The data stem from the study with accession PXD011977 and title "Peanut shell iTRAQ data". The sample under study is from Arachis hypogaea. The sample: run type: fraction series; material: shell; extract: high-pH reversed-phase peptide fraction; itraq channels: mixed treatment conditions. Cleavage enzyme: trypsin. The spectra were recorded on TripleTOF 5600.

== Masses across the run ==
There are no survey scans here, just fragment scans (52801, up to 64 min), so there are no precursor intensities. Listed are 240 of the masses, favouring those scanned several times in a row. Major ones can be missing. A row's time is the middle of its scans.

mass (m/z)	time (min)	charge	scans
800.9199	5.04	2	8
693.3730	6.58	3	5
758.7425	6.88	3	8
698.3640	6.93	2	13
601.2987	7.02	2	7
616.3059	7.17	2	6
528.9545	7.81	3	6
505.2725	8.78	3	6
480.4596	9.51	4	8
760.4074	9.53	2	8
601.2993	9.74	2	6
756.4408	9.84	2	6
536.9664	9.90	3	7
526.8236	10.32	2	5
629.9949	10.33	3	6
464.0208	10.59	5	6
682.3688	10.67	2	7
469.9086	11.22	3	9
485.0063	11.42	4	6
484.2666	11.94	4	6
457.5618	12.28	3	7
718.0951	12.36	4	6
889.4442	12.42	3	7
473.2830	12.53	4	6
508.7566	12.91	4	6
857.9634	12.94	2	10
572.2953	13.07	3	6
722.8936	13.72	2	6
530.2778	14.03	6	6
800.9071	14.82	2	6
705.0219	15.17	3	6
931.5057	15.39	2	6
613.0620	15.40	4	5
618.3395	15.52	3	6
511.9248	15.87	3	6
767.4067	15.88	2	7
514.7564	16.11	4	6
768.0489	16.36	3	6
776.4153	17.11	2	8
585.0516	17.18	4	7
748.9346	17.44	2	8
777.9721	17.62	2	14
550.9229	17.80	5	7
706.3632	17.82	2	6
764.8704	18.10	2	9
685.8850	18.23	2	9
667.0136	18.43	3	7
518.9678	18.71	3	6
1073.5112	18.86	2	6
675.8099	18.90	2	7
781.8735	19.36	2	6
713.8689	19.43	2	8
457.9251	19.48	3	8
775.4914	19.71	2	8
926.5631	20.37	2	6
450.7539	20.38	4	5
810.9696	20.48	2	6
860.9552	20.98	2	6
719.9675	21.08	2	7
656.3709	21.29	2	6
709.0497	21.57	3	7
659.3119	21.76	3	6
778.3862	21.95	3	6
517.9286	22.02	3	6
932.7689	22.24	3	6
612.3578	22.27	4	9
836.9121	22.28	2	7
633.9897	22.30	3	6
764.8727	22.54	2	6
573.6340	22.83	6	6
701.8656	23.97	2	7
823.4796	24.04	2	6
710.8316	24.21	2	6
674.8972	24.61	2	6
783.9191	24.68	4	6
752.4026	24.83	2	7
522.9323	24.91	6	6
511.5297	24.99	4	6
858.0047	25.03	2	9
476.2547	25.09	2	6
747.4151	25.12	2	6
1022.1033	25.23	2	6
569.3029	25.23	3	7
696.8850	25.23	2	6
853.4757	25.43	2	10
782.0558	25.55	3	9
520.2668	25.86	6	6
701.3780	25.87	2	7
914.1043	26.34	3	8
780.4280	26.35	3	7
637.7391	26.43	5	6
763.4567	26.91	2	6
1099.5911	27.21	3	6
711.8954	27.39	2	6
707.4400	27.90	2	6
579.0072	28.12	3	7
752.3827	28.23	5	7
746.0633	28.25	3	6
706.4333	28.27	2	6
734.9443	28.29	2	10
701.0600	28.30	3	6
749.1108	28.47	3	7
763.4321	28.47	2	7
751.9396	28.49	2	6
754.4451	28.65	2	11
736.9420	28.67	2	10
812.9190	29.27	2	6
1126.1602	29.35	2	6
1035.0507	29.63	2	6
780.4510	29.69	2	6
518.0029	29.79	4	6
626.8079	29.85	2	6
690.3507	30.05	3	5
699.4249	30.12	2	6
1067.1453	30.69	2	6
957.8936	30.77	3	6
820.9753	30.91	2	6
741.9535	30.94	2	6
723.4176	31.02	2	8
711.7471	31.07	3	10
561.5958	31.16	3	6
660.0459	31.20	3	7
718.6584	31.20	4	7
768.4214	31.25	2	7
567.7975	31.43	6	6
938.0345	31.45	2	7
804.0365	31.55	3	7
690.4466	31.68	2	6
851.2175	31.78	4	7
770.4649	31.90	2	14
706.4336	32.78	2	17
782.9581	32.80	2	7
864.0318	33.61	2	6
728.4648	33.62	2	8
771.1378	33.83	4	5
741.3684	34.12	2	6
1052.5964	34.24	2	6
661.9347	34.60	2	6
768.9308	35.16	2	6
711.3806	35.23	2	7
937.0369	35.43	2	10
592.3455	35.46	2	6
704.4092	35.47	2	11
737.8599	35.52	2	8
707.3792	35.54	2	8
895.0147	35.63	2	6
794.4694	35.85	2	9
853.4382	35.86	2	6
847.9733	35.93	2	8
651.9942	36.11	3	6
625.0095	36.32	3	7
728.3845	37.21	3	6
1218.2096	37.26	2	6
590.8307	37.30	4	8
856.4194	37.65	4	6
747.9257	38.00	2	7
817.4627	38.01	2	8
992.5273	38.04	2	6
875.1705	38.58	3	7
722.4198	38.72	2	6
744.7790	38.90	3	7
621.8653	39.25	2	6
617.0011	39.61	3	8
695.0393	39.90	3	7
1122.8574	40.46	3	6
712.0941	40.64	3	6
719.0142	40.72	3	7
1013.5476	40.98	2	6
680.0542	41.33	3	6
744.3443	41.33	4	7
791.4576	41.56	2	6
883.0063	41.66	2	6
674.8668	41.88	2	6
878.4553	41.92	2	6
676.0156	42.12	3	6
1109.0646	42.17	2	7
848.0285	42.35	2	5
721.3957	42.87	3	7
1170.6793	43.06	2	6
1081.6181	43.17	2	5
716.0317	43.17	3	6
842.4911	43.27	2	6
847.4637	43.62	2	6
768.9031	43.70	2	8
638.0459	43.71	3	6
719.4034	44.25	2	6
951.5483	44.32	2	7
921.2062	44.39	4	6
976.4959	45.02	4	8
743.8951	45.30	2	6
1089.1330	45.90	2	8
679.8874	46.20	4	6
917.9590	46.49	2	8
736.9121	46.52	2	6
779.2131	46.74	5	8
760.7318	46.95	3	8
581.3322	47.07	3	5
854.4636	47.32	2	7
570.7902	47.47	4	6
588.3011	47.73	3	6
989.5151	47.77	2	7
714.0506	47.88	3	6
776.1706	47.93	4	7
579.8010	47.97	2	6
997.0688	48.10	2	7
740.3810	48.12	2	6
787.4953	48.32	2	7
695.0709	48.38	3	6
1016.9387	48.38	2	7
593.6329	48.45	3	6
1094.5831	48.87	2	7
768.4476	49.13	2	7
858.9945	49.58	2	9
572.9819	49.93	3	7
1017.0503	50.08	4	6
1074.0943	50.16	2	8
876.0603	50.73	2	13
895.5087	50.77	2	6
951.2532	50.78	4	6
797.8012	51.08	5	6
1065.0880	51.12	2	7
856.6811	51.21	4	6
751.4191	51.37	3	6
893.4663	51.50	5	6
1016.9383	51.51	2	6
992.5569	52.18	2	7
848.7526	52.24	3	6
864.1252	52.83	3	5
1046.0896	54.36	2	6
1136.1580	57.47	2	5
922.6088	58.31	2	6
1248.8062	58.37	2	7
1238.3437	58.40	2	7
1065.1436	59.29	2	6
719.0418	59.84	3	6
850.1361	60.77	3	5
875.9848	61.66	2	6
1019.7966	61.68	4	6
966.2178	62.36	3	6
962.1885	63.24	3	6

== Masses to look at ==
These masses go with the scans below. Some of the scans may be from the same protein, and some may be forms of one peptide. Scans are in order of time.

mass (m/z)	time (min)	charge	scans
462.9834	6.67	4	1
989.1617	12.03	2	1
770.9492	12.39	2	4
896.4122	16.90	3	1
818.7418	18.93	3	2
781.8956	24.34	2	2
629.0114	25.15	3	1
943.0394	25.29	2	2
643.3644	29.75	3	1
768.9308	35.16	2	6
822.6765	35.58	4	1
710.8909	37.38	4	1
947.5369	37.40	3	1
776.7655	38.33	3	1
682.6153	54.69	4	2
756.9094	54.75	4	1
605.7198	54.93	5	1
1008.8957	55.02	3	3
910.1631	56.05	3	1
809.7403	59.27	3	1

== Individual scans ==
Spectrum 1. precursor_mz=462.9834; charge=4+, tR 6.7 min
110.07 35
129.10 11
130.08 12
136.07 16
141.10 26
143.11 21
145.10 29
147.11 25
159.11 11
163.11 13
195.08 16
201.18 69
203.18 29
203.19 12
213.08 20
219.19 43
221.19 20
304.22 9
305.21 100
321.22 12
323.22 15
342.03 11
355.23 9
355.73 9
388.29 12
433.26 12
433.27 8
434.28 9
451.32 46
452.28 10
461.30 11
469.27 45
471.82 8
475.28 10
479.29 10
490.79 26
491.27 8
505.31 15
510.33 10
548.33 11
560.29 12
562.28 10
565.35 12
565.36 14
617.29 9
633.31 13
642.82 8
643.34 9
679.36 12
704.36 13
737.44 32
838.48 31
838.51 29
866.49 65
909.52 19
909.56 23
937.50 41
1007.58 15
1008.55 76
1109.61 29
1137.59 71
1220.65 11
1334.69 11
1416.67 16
Rank 1: no reliable match

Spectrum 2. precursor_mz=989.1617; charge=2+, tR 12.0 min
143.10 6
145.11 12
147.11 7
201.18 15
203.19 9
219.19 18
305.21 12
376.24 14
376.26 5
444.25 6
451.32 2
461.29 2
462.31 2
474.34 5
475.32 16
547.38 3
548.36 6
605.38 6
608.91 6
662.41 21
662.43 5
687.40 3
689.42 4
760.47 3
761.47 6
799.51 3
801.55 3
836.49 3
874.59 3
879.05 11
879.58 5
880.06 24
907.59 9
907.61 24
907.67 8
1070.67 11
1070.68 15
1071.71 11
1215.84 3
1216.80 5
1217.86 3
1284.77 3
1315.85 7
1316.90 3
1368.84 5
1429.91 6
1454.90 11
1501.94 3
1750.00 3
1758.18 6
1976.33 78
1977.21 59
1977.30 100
Rank 1: (+304.21)-AVK(+304.21)PVIVGGPK(+304.21)
Est. probability: 90%
Alternative assignments: (+304.21)-AVK(+304.21)PVLVGGPK(+304.21) - 10%
Protein: pyruvate decarboxylase (Ahy_A10g051169, A0A445BBS5)
Matched peaks, assuming the first:
  451.32 y1
  605.38 y3
  662.41 y4
  761.47 y5
  1070.68 y8
  801.55 y10²⁺
  376.24 b1
  475.32 b2
  907.61 b3
  1216.80 b6
  608.91 b6²⁺
  1429.91 b9
  305.21 intact tag

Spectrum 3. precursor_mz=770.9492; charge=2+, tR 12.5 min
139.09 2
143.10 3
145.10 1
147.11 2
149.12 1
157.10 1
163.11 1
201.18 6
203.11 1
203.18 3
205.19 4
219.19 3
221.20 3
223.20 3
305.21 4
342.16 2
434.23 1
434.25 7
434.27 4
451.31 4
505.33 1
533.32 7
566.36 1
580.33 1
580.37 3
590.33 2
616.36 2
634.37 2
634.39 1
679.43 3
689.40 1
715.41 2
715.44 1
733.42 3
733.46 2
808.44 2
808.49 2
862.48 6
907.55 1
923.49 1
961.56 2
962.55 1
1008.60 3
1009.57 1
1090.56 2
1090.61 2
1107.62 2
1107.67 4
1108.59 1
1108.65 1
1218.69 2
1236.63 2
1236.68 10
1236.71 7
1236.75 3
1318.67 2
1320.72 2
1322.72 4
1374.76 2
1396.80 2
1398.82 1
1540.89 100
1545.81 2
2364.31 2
Rank 1: (+304.21)-EVTVEVEK(+304.21)
Est. probability: 99%
Protein: adenylate kinase (Ahy_A01g002415, A0A445ER63)
Matched peaks:
  580.37 y2
  679.43 y3
  808.49 y4
  907.55 y5
  1008.60 y6
  1107.67 y7
  434.25 b1
  533.32 b2
  634.37 b3
  862.48 b5
  961.56 b6
  1090.61 b7
  616.36 b3-H2O
  715.44 b4-H2O
  505.33 a2

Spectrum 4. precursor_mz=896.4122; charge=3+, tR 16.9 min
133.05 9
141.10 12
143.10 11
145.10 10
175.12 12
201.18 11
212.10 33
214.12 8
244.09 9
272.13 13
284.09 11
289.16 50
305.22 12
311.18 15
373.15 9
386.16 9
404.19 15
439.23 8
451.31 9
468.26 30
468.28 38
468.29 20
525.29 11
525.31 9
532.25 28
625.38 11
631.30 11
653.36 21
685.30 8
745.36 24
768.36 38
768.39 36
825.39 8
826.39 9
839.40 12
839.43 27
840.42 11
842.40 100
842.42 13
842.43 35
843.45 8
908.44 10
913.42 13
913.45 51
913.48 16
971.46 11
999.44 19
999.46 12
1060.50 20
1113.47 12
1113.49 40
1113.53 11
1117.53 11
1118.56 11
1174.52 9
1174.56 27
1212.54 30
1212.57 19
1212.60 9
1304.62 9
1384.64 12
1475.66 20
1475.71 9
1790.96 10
Rank 1: (+304.21)-YGQDAC(+57.02)NVGDEGGFAPNVQDNR
Est. probability: 99%
Protein: phosphopyruvate hydratase (Ahy_B10g105156, A0A444X7E6)
Matched peaks:
  175.12 y1
  289.16 y2
  404.19 y3
  532.25 y4
  631.30 y5
  745.36 y6
  842.42 y7
  913.45 y8
  1060.50 y9
  1117.53 y10
  1174.56 y11
  1475.66 y14
  468.28 b1
  525.31 b2
  653.36 b3
  768.39 b4
  839.43 b5
  999.46 b6
  1113.49 b7
  1212.57 b8
  1384.64 b10
  272.13 y2-NH3
  825.39 y7-NH3
  971.46 a6
  214.12 int NV
  244.09 int QD
  311.18 int PNV
  439.23 int PNVQ

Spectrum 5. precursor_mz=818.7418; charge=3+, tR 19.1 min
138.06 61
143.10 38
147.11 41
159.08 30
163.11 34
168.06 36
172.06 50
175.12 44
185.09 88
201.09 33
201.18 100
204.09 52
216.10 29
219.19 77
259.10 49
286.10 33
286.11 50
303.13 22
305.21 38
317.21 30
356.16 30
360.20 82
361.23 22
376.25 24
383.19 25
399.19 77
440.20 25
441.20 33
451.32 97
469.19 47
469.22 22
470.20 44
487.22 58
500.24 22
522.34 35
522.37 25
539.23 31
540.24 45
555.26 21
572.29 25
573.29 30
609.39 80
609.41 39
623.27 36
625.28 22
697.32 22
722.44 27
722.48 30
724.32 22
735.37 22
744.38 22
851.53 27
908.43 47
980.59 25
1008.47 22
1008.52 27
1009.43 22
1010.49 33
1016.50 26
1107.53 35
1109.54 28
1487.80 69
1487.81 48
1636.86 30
Rank 1: (+42.01)-AASNTATTPSVDSASAEELSAK(+304.21)
Est. probability: 90%
Protein: DUF7963 domain-containing protein (Ahy_Scaffold1g106591, A0A444WQP1)
Matched peaks:
  451.32 y1
  522.37 y2
  609.39 y3
  722.48 y4
  851.53 y5
  980.59 y6
  185.09 b2
  487.22 b5
  469.22 b5-H2O
  540.24 b6-H2O

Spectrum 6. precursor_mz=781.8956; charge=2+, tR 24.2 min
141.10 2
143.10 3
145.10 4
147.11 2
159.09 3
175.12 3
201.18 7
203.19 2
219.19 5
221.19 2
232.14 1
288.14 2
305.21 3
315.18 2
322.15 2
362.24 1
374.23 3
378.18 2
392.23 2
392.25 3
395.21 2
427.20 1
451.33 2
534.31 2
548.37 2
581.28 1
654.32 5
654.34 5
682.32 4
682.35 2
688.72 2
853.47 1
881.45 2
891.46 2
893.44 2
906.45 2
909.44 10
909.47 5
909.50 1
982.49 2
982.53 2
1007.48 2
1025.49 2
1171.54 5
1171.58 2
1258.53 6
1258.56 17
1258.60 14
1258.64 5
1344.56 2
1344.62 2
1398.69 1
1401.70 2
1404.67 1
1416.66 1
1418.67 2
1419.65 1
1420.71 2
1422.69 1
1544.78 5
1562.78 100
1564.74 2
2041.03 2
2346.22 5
Rank 1: (+304.21)-SFDQVTWYGR
Est. probability: 99%
Protein: beta-galactosidase (Ahy_B08g090863, A0A444Y0S2)
Matched peaks:
  175.12 y1
  232.14 y2
  395.21 y3
  581.28 y4
  682.32 y5
  909.44 y7
  1171.54 y9
  392.25 b1
  654.34 b3
  982.53 b6
  378.18 y3-NH3
  891.46 y7-H2O
  1007.48 y8-NH3
  1562.78 precursor
  159.09 immonium W
  305.21 intact tag

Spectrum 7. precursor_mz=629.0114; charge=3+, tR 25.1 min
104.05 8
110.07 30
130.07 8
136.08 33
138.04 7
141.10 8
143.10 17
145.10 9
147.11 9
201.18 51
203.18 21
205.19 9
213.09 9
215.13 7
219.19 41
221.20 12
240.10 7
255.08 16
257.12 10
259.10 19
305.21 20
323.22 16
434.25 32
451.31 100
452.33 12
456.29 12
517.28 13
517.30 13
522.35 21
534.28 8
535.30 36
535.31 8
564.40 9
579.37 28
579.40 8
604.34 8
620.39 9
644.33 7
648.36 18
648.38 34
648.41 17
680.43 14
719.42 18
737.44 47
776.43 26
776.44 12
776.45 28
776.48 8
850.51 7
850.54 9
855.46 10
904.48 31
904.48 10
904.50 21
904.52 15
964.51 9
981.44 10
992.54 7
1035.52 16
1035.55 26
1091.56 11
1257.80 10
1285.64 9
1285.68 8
Rank 1: (+304.21)-ETLQQMLGTGAK(+304.21)
Est. probability: 99%
Protein: ATP synthase subunit O (Ahy_B08g091148, A0A444Y1J4)
Matched peaks:
  451.31 y1
  522.35 y2
  579.37 y3
  680.43 y4
  737.44 y5
  850.54 y6
  434.25 b1
  535.30 b2
  648.38 b3
  776.45 b4
  904.50 b5
  1035.55 b6
  719.42 y5-H2O
  517.30 b2-H2O
  620.39 a3
  104.05 immonium M
  305.21 intact tag

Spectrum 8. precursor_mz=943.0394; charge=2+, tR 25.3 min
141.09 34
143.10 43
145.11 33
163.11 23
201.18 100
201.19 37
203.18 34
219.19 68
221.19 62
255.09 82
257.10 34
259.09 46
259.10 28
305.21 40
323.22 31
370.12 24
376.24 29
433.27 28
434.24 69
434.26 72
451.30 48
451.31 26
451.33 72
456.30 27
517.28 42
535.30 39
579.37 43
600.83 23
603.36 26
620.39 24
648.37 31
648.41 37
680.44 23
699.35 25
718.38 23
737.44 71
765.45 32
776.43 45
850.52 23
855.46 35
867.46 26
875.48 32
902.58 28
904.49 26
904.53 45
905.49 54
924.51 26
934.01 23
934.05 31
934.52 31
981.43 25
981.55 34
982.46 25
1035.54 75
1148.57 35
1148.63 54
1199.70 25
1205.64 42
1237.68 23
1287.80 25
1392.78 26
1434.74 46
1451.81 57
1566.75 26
The same neutral mass as scan 7, at another charge and at about the same time. The peaks in common include scan 7's b1, b2, b5, b6, y1, y3, y5 and y6.
Rank 1: (+304.21)-ETLQQMLGTGAK(+304.21)
Est. probability: 99%
Protein: ATP synthase subunit O (Ahy_B08g091148, A0A444Y1J4)
Matched peaks:
  451.31 y1
  579.37 y3
  737.44 y5
  850.52 y6
  981.55 y7
  1237.68 y9
  1451.81 y11
  434.26 b1
  535.30 b2
  776.43 b4
  904.49 b5
  1035.54 b6
  1148.63 b7
  1205.64 b8
  1434.74 b11
  517.28 b2-H2O
  620.39 a3
  934.01 precursor-H2O²⁺
  934.52 precursor-NH3²⁺

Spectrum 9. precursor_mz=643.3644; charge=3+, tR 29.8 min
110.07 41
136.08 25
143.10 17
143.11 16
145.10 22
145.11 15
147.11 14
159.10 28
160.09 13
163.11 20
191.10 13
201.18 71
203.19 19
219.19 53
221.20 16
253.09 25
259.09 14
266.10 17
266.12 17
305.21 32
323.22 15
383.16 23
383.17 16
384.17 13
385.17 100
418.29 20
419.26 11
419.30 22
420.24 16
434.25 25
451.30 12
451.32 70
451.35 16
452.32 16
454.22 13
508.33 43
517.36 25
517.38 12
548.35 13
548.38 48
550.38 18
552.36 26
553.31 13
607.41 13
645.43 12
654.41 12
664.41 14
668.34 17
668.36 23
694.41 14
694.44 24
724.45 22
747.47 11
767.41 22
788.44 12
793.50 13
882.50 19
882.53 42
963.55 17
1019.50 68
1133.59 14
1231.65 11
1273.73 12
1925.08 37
Rank 1: (+304.21)-EFSVHDLVWGK(+304.21) via the M+3 peak
Est. probability: 99%
Protein: PWWP domain-containing protein (Ahy_B09g098359, A0A444XR19)
Matched peaks:
  451.32 y1
  508.33 y2
  694.41 y3
  793.50 y4
  434.25 b1
  668.36 b3
  767.41 b4
  1019.50 b6
  1231.65 b8
  110.07 immonium H
  305.21 intact tag

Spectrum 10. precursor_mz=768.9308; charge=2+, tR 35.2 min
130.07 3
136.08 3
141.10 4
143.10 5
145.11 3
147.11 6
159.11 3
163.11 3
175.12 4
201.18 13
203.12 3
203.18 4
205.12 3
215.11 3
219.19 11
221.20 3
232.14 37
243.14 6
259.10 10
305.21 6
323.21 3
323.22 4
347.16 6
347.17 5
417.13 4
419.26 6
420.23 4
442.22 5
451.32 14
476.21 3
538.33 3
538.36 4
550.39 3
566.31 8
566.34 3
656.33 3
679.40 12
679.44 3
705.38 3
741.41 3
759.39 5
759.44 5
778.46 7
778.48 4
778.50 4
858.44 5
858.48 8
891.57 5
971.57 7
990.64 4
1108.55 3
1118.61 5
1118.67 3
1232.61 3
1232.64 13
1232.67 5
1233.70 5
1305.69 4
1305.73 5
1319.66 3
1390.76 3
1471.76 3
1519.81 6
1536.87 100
Rank 1: (+304.21)-NFLVLVAEN(+0.98)GR
Est. probability: 99%
Protein: ATP synthase subunit O (Ahy_B08g091148, A0A444Y1J4)
Matched peaks:
  175.12 y1
  232.14 y2
  347.17 y3
  476.21 y4
  759.39 y7
  858.48 y8
  971.57 y9
  1118.61 y10
  419.26 b1
  566.31 b2
  679.40 b3
  778.48 b4
  891.57 b5
  990.64 b6
  1305.73 b9
  215.11 y2-NH3
  538.33 a2
  1536.87 precursor
  305.21 intact tag

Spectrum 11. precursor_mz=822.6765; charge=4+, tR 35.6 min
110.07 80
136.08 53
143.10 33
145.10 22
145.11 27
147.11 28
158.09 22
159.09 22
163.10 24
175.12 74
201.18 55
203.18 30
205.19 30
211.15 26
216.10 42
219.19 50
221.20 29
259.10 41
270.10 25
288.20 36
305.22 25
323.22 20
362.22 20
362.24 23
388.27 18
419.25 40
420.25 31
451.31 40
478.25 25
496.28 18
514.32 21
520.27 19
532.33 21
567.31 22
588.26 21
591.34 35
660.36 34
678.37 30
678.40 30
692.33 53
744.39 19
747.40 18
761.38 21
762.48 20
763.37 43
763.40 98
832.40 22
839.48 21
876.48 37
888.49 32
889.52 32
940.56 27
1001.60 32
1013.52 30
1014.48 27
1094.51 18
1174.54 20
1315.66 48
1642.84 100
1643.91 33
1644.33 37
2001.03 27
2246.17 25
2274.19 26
Rank 1: (+304.21)-GTQSPIIK(+304.21)DEYC(+57.02)LC(+57.02)HLATGDMLR via the M+1 peak
Est. probability: 99%
Protein: adenylate kinase (Ahy_A01g002415, A0A445ER63)
Matched peaks:
  175.12 y1
  288.20 y2
  419.25 y3
  692.33 y6
  763.37 y7
  1013.52 y9
  362.24 b1
  591.34 b3
  678.37 b4
  888.49 b6
  1001.60 b7
  839.48 b10²⁺
  2001.03 b12
  2274.19 b14
  158.09 y1-NH3
  660.36 b4-H2O
  2246.17 a14
  110.07 immonium H
  136.08 immonium Y

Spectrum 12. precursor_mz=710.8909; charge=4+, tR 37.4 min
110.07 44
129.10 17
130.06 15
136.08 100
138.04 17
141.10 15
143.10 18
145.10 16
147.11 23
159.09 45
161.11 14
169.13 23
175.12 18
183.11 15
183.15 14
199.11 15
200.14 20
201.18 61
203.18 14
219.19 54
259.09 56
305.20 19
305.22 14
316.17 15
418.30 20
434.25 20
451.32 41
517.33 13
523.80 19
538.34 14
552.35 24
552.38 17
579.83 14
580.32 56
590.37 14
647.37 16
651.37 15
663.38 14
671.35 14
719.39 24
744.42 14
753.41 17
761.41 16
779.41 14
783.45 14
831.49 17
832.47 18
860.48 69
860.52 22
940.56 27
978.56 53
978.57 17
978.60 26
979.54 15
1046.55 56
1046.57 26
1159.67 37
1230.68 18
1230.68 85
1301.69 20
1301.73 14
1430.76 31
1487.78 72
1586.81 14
Rank 1: (+304.21)-RADNVWLAAEGVYLPVTETK(+304.21)
Est. probability: 99%
Protein: MIR domain-containing protein (Ahy_A10g048329, A0A445B4X8)
Matched peaks:
  451.32 y1
  552.35 y2
  978.57 y6
  647.37 b3
  761.41 b4
  860.48 b5
  1046.57 b6
  1159.67 b7
  580.32 b7²⁺
  1230.68 b8
  1301.73 b9
  651.37 b9²⁺
  1430.76 b10
  1487.78 b11
  832.47 y13-H2O²⁺
  136.08 immonium Y
  159.09 immonium W

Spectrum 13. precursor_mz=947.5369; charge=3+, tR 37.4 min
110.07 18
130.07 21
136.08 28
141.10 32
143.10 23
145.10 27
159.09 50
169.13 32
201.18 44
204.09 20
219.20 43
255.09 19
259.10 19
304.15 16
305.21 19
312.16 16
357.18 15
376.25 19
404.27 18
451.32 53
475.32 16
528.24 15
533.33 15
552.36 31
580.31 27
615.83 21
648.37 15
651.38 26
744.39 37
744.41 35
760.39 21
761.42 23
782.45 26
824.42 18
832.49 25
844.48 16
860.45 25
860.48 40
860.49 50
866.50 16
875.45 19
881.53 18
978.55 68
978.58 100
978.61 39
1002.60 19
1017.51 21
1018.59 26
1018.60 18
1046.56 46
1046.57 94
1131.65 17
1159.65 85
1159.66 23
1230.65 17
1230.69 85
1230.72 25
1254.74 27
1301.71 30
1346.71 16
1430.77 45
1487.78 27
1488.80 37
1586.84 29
The same neutral mass as scan 12, at another charge and at about the same time. Shared peaks include that scan's b7, b8, b9, b10, b11, y1, y2 and y6.
Rank 1: (+304.21)-RADNVWLAAEGVYLPVTETK(+304.21)
Est. probability: 99%
Protein: MIR domain-containing protein (Ahy_A10g048329, A0A445B4X8)
Matched peaks:
  451.32 y1
  552.36 y2
  782.45 y4
  881.53 y5
  978.58 y6
  1254.74 y8
  761.42 b4
  860.49 b5
  1046.57 b6
  1159.65 b7
  1230.69 b8
  1301.71 b9
  1430.77 b10
  1487.78 b11
  744.39 b11²⁺
  1586.84 b12
  875.45 b13²⁺
  832.49 a5
  136.08 immonium Y
  159.09 immonium W
  305.21 intact tag

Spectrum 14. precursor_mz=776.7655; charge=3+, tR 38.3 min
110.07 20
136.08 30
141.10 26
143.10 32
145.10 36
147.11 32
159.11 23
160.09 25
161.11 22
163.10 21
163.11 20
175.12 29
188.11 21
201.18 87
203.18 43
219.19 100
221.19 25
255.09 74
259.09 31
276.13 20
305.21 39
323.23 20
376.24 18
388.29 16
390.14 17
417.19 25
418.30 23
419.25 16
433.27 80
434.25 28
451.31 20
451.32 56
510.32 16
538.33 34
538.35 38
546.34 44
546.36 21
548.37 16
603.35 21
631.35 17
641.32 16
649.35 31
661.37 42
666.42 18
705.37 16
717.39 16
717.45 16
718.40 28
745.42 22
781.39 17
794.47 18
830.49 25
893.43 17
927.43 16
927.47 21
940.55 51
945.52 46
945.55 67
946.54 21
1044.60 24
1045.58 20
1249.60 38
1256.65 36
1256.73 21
Rank 1: (+304.21)-QIGNLDVETIFQQSK(+304.21)
Est. probability: 99%
Protein: 2-carboxy-D-arabinitol-1-phosphatase (Ahy_B03g068624, A0A445AAC4)
Matched peaks:
  451.32 y1
  538.35 y2
  666.42 y3
  794.47 y4
  433.27 b1
  546.36 b2
  830.49 b5
  945.52 b6
  1044.60 b7

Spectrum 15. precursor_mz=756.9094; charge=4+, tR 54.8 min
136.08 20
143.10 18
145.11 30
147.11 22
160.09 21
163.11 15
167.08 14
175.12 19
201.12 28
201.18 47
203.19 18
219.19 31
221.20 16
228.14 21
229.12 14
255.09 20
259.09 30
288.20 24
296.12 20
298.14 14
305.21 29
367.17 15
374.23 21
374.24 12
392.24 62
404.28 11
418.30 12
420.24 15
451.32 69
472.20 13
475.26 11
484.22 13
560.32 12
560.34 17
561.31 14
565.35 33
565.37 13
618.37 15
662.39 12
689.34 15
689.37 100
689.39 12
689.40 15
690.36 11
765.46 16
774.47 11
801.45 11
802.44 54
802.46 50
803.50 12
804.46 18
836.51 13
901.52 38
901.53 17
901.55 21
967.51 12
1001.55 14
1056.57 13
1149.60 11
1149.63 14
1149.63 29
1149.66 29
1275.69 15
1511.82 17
Rank 1: (+304.21)-SPAELVLNFADLDSVPSEASLNK(+304.21)
Est. probability: 90%
Protein: PWWP domain-containing protein (Ahy_B09g098359, A0A444XR19)
Matched peaks:
  451.32 y1
  565.37 y2
  836.51 y5
  1149.63 y8
  392.24 b1
  560.34 b3
  689.37 b4
  802.46 b5
  901.53 b6
  374.24 y4-H2O²⁺
  774.47 a5
  472.20 int PSEAS
  305.21 intact tag

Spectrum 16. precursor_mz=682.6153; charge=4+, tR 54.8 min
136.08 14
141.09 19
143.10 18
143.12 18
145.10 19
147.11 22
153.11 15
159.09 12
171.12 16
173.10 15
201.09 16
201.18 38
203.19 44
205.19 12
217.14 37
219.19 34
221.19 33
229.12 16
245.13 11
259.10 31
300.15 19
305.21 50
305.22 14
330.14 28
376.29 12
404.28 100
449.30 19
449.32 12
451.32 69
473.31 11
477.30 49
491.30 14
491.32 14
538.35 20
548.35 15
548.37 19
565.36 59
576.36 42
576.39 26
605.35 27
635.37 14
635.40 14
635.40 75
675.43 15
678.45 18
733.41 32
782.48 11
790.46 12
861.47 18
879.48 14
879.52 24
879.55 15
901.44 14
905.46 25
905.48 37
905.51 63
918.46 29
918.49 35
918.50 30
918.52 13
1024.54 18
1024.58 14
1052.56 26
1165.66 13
Rank 1: (+304.21)-VSNQQGLEAAVEATAEFLNK(+304.21)
Est. probability: 90%
Protein: pyruvate decarboxylase (Ahy_A10g051169, A0A445BBS5)
Matched peaks:
  451.32 y1
  565.36 y2
  678.45 y3
  905.51 y14²⁺
  404.28 b1
  491.32 b2
  605.35 b3
  733.41 b4
  861.47 b5
  918.50 b6
  473.31 b2-H2O
  376.29 a1
  300.15 int GLE
  330.14 int SNQ

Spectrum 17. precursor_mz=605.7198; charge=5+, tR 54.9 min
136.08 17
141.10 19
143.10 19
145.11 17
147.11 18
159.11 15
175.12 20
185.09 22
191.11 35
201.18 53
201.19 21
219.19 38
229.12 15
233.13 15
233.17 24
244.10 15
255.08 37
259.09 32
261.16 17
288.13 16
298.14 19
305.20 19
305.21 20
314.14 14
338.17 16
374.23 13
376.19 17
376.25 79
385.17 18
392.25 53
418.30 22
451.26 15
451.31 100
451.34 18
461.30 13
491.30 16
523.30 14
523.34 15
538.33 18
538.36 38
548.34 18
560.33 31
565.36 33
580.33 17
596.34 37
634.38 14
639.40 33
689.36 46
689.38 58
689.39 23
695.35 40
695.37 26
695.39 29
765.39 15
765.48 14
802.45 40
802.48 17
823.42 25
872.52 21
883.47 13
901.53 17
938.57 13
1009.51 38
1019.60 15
Same neutral mass as scan 15, at another charge and at about the same time. Shared peaks include that scan's b1, b3, b4, b5, b6, y1 and y2.
Rank 1: (+304.21)-SPAELVLNFADLDSVPSEASLNK(+304.21)
Est. probability: 90%
Protein: PWWP domain-containing protein (Ahy_B09g098359, A0A444XR19)
Matched peaks:
  451.31 y1
  565.36 y2
  765.48 y4
  392.25 b1
  560.33 b3
  689.38 b4
  802.45 b5
  901.53 b6
  548.34 y2-NH3
  461.30 a2
  305.21 intact tag

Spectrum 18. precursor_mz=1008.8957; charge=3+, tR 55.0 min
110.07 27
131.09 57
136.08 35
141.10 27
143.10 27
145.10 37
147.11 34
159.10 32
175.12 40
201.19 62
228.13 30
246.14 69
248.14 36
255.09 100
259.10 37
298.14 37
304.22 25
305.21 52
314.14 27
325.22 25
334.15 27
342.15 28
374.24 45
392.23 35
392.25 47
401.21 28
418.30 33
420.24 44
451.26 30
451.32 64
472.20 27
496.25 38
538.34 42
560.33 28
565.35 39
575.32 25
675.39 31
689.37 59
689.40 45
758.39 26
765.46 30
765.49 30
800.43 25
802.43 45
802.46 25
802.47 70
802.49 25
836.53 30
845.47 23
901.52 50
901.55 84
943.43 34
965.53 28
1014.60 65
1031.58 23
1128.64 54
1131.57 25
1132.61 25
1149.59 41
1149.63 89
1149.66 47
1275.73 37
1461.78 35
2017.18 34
Same neutral mass as scan 15, in a different charge state and at about the same time. Shared peaks include that scan's b1, b4, b5, b6, y1, y5 and y8.
Rank 1: (+304.21)-SPAELVLNFADLDSVPSEASLNK(+304.21)
Est. probability: 99%
Protein: PWWP domain-containing protein (Ahy_B09g098359, A0A444XR19)
Matched peaks:
  451.32 y1
  565.35 y2
  765.49 y4
  836.53 y5
  965.53 y6
  1149.63 y8
  575.32 y8²⁺
  392.25 b1
  560.33 b3
  689.37 b4
  802.46 b5
  901.52 b6
  1014.60 b7
  1128.64 b8
  1275.73 b9
  1461.78 b11
  374.24 y4-H2O²⁺
  1132.61 y8-NH3
  472.20 int PSEAS

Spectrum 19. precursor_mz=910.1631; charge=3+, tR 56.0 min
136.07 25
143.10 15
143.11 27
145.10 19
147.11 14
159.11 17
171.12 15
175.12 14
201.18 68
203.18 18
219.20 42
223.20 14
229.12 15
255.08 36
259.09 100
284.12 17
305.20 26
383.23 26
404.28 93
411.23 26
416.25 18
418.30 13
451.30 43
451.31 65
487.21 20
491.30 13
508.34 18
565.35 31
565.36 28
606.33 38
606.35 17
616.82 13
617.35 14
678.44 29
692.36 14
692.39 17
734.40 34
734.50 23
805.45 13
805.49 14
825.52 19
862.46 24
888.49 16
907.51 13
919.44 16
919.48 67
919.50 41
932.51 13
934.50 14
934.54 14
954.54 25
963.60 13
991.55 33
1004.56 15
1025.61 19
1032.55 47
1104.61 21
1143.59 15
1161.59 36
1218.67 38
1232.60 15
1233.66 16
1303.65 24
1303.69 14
Relative to scan 16, this peptide measures about 1.04 Da heavier. Recurring here: scan 16's b1, y1 and y2.
Rank 1: (+304.21)-VSN(+0.98)QQGLEAAVEATAEFLNK(+304.21)
Est. probability: 75%
Alternative assignments: (+304.21)-VSNQ(+0.98)QGLEAAVEATAEFLNK(+304.21) - 20%
Protein: pyruvate decarboxylase (Ahy_A10g051169, A0A445BBS5)
Matched peaks, assuming the first:
  451.31 y1
  565.36 y2
  678.44 y3
  825.52 y4
  1025.61 y6
  404.28 b1
  491.30 b2
  606.35 b3
  734.40 b4
  862.46 b5
  919.48 b6
  1032.55 b7
  1161.59 b8
  1303.69 b10
  1143.59 b8-H2O

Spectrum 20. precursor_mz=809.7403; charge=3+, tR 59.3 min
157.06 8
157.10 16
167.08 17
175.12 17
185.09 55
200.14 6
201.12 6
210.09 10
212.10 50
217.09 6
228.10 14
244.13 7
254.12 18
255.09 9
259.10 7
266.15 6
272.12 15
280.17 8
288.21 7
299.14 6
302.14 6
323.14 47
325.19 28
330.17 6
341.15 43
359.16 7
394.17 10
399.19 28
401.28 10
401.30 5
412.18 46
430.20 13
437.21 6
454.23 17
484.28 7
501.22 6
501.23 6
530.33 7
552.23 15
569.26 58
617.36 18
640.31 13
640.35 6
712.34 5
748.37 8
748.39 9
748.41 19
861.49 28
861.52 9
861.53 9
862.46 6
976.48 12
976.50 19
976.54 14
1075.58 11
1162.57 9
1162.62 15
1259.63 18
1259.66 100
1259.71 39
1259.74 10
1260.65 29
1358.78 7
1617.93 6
Rank 1: (+42.01)-AASSAAPNLEDVPSVDLMSELLR
Est. probability: 99%
Protein: a variant or close relative of adenylate kinase (Ahy_A01g002415, A0A445ER63)
Matched peaks:
  175.12 y1
  288.21 y2
  401.28 y3
  530.33 y4
  617.36 y5
  748.39 y6
  861.49 y7
  976.50 y8
  1075.58 y9
  1162.62 y10
  1259.66 y11
  185.09 b2
  272.12 b3
  359.16 b4
  430.20 b5
  501.23 b6
  712.34 b8
  167.08 b2-H2O
  254.12 b3-H2O
  341.15 b4-H2O
  412.18 b5-H2O
  157.10 a2
  244.13 a3
  212.10 int PN
  302.14 int SVD
  325.19 int PNL
  330.17 int SEL
  399.19 int DVPS
  454.23 int PNLE
  569.26 int PNLED

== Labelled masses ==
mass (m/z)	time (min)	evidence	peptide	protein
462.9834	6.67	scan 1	unlabelled	-
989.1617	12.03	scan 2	(+304.21)-AVK(+304.21)PVIVGGPK(+304.21)	pyruvate decarboxylase (A0A445BBS5)
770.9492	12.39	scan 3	(+304.21)-EVTVEVEK(+304.21)	adenylate kinase (A0A445ER63)
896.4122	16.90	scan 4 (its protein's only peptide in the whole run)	(+304.21)-YGQDAC(+57.02)NVGDEGGFAPNVQDNR	phosphopyruvate hydratase (A0A444X7E6) (rests on one peptide)
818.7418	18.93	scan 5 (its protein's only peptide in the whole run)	(+42.01)-AASNTATTPSVDSASAEELSAK(+304.21)	DUF7963 domain-containing protein (A0A444WQP1) (rests on one peptide)
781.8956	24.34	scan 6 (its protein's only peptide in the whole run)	(+304.21)-SFDQVTWYGR	beta-galactosidase (A0A444Y0S2) (rests on one peptide)
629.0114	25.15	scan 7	(+304.21)-ETLQQMLGTGAK(+304.21)	ATP synthase subunit O (A0A444Y1J4)
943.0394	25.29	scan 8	(+304.21)-ETLQQMLGTGAK(+304.21)	ATP synthase subunit O (A0A444Y1J4)
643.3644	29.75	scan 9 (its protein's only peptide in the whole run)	(+304.21)-EFSVHDLVWGK(+304.21) via the M+3 peak	PWWP domain-containing protein (A0A444XR19) (rests on one peptide)
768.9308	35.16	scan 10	(+304.21)-NFLVLVAEN(+0.98)GR	ATP synthase subunit O (A0A444Y1J4)
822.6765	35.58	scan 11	(+304.21)-GTQSPIIK(+304.21)DEYC(+57.02)LC(+57.02)HLATGDMLR via the M+1 peak	adenylate kinase (A0A445ER63)
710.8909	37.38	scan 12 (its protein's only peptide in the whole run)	(+304.21)-RADNVWLAAEGVYLPVTETK(+304.21)	MIR domain-containing protein (A0A445B4X8) (rests on one peptide)
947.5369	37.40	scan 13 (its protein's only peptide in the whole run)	(+304.21)-RADNVWLAAEGVYLPVTETK(+304.21)	MIR domain-containing protein (A0A445B4X8) (rests on one peptide)
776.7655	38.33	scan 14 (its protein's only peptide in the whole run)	(+304.21)-QIGNLDVETIFQQSK(+304.21)	2-carboxy-D-arabinitol-1-phosphatase (A0A445AAC4) (rests on one peptide)
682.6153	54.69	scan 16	(+304.21)-VSNQQGLEAAVEATAEFLNK(+304.21)	pyruvate decarboxylase (A0A445BBS5)
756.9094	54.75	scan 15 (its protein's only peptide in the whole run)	(+304.21)-SPAELVLNFADLDSVPSEASLNK(+304.21)	PWWP domain-containing protein (A0A444XR19) (rests on one peptide)
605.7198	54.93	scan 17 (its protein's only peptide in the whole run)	(+304.21)-SPAELVLNFADLDSVPSEASLNK(+304.21)	PWWP domain-containing protein (A0A444XR19) (rests on one peptide)
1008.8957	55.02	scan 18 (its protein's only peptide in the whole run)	(+304.21)-SPAELVLNFADLDSVPSEASLNK(+304.21)	PWWP domain-containing protein (A0A444XR19) (rests on one peptide)
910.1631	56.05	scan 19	(+304.21)-VSN(+0.98)QQGLEAAVEATAEFLNK(+304.21) (site uncertain)	pyruvate decarboxylase (A0A445BBS5)
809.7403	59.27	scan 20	(+42.01)-AASSAAPNLEDVPSVDLMSELLR	a variant or close relative of adenylate kinase (A0A445ER63)

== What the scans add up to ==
- Scans 2, 16 and 19: 2 peptides of pyruvate decarboxylase (Ahy_A10g051169, A0A445BBS5). These scans cover residues 200-230 of its 574 residues.
- Scans 3, 11 and 20: 3 peptides of adenylate kinase (Ahy_A01g002415, A0A445ER63) or of its close relatives.
- Scans 7, 8 and 10: 2 peptides of ATP synthase subunit O (Ahy_B08g091148, A0A444Y1J4). These scans cover residues 134-144 and 186-197 of its 245 residues.
- Scans 9, 15, 17 and 18: 2 peptides of PWWP domain-containing protein (Ahy_B09g098359, A0A444XR19). These scans cover residues 236-246 and 777-799 of its 895 residues.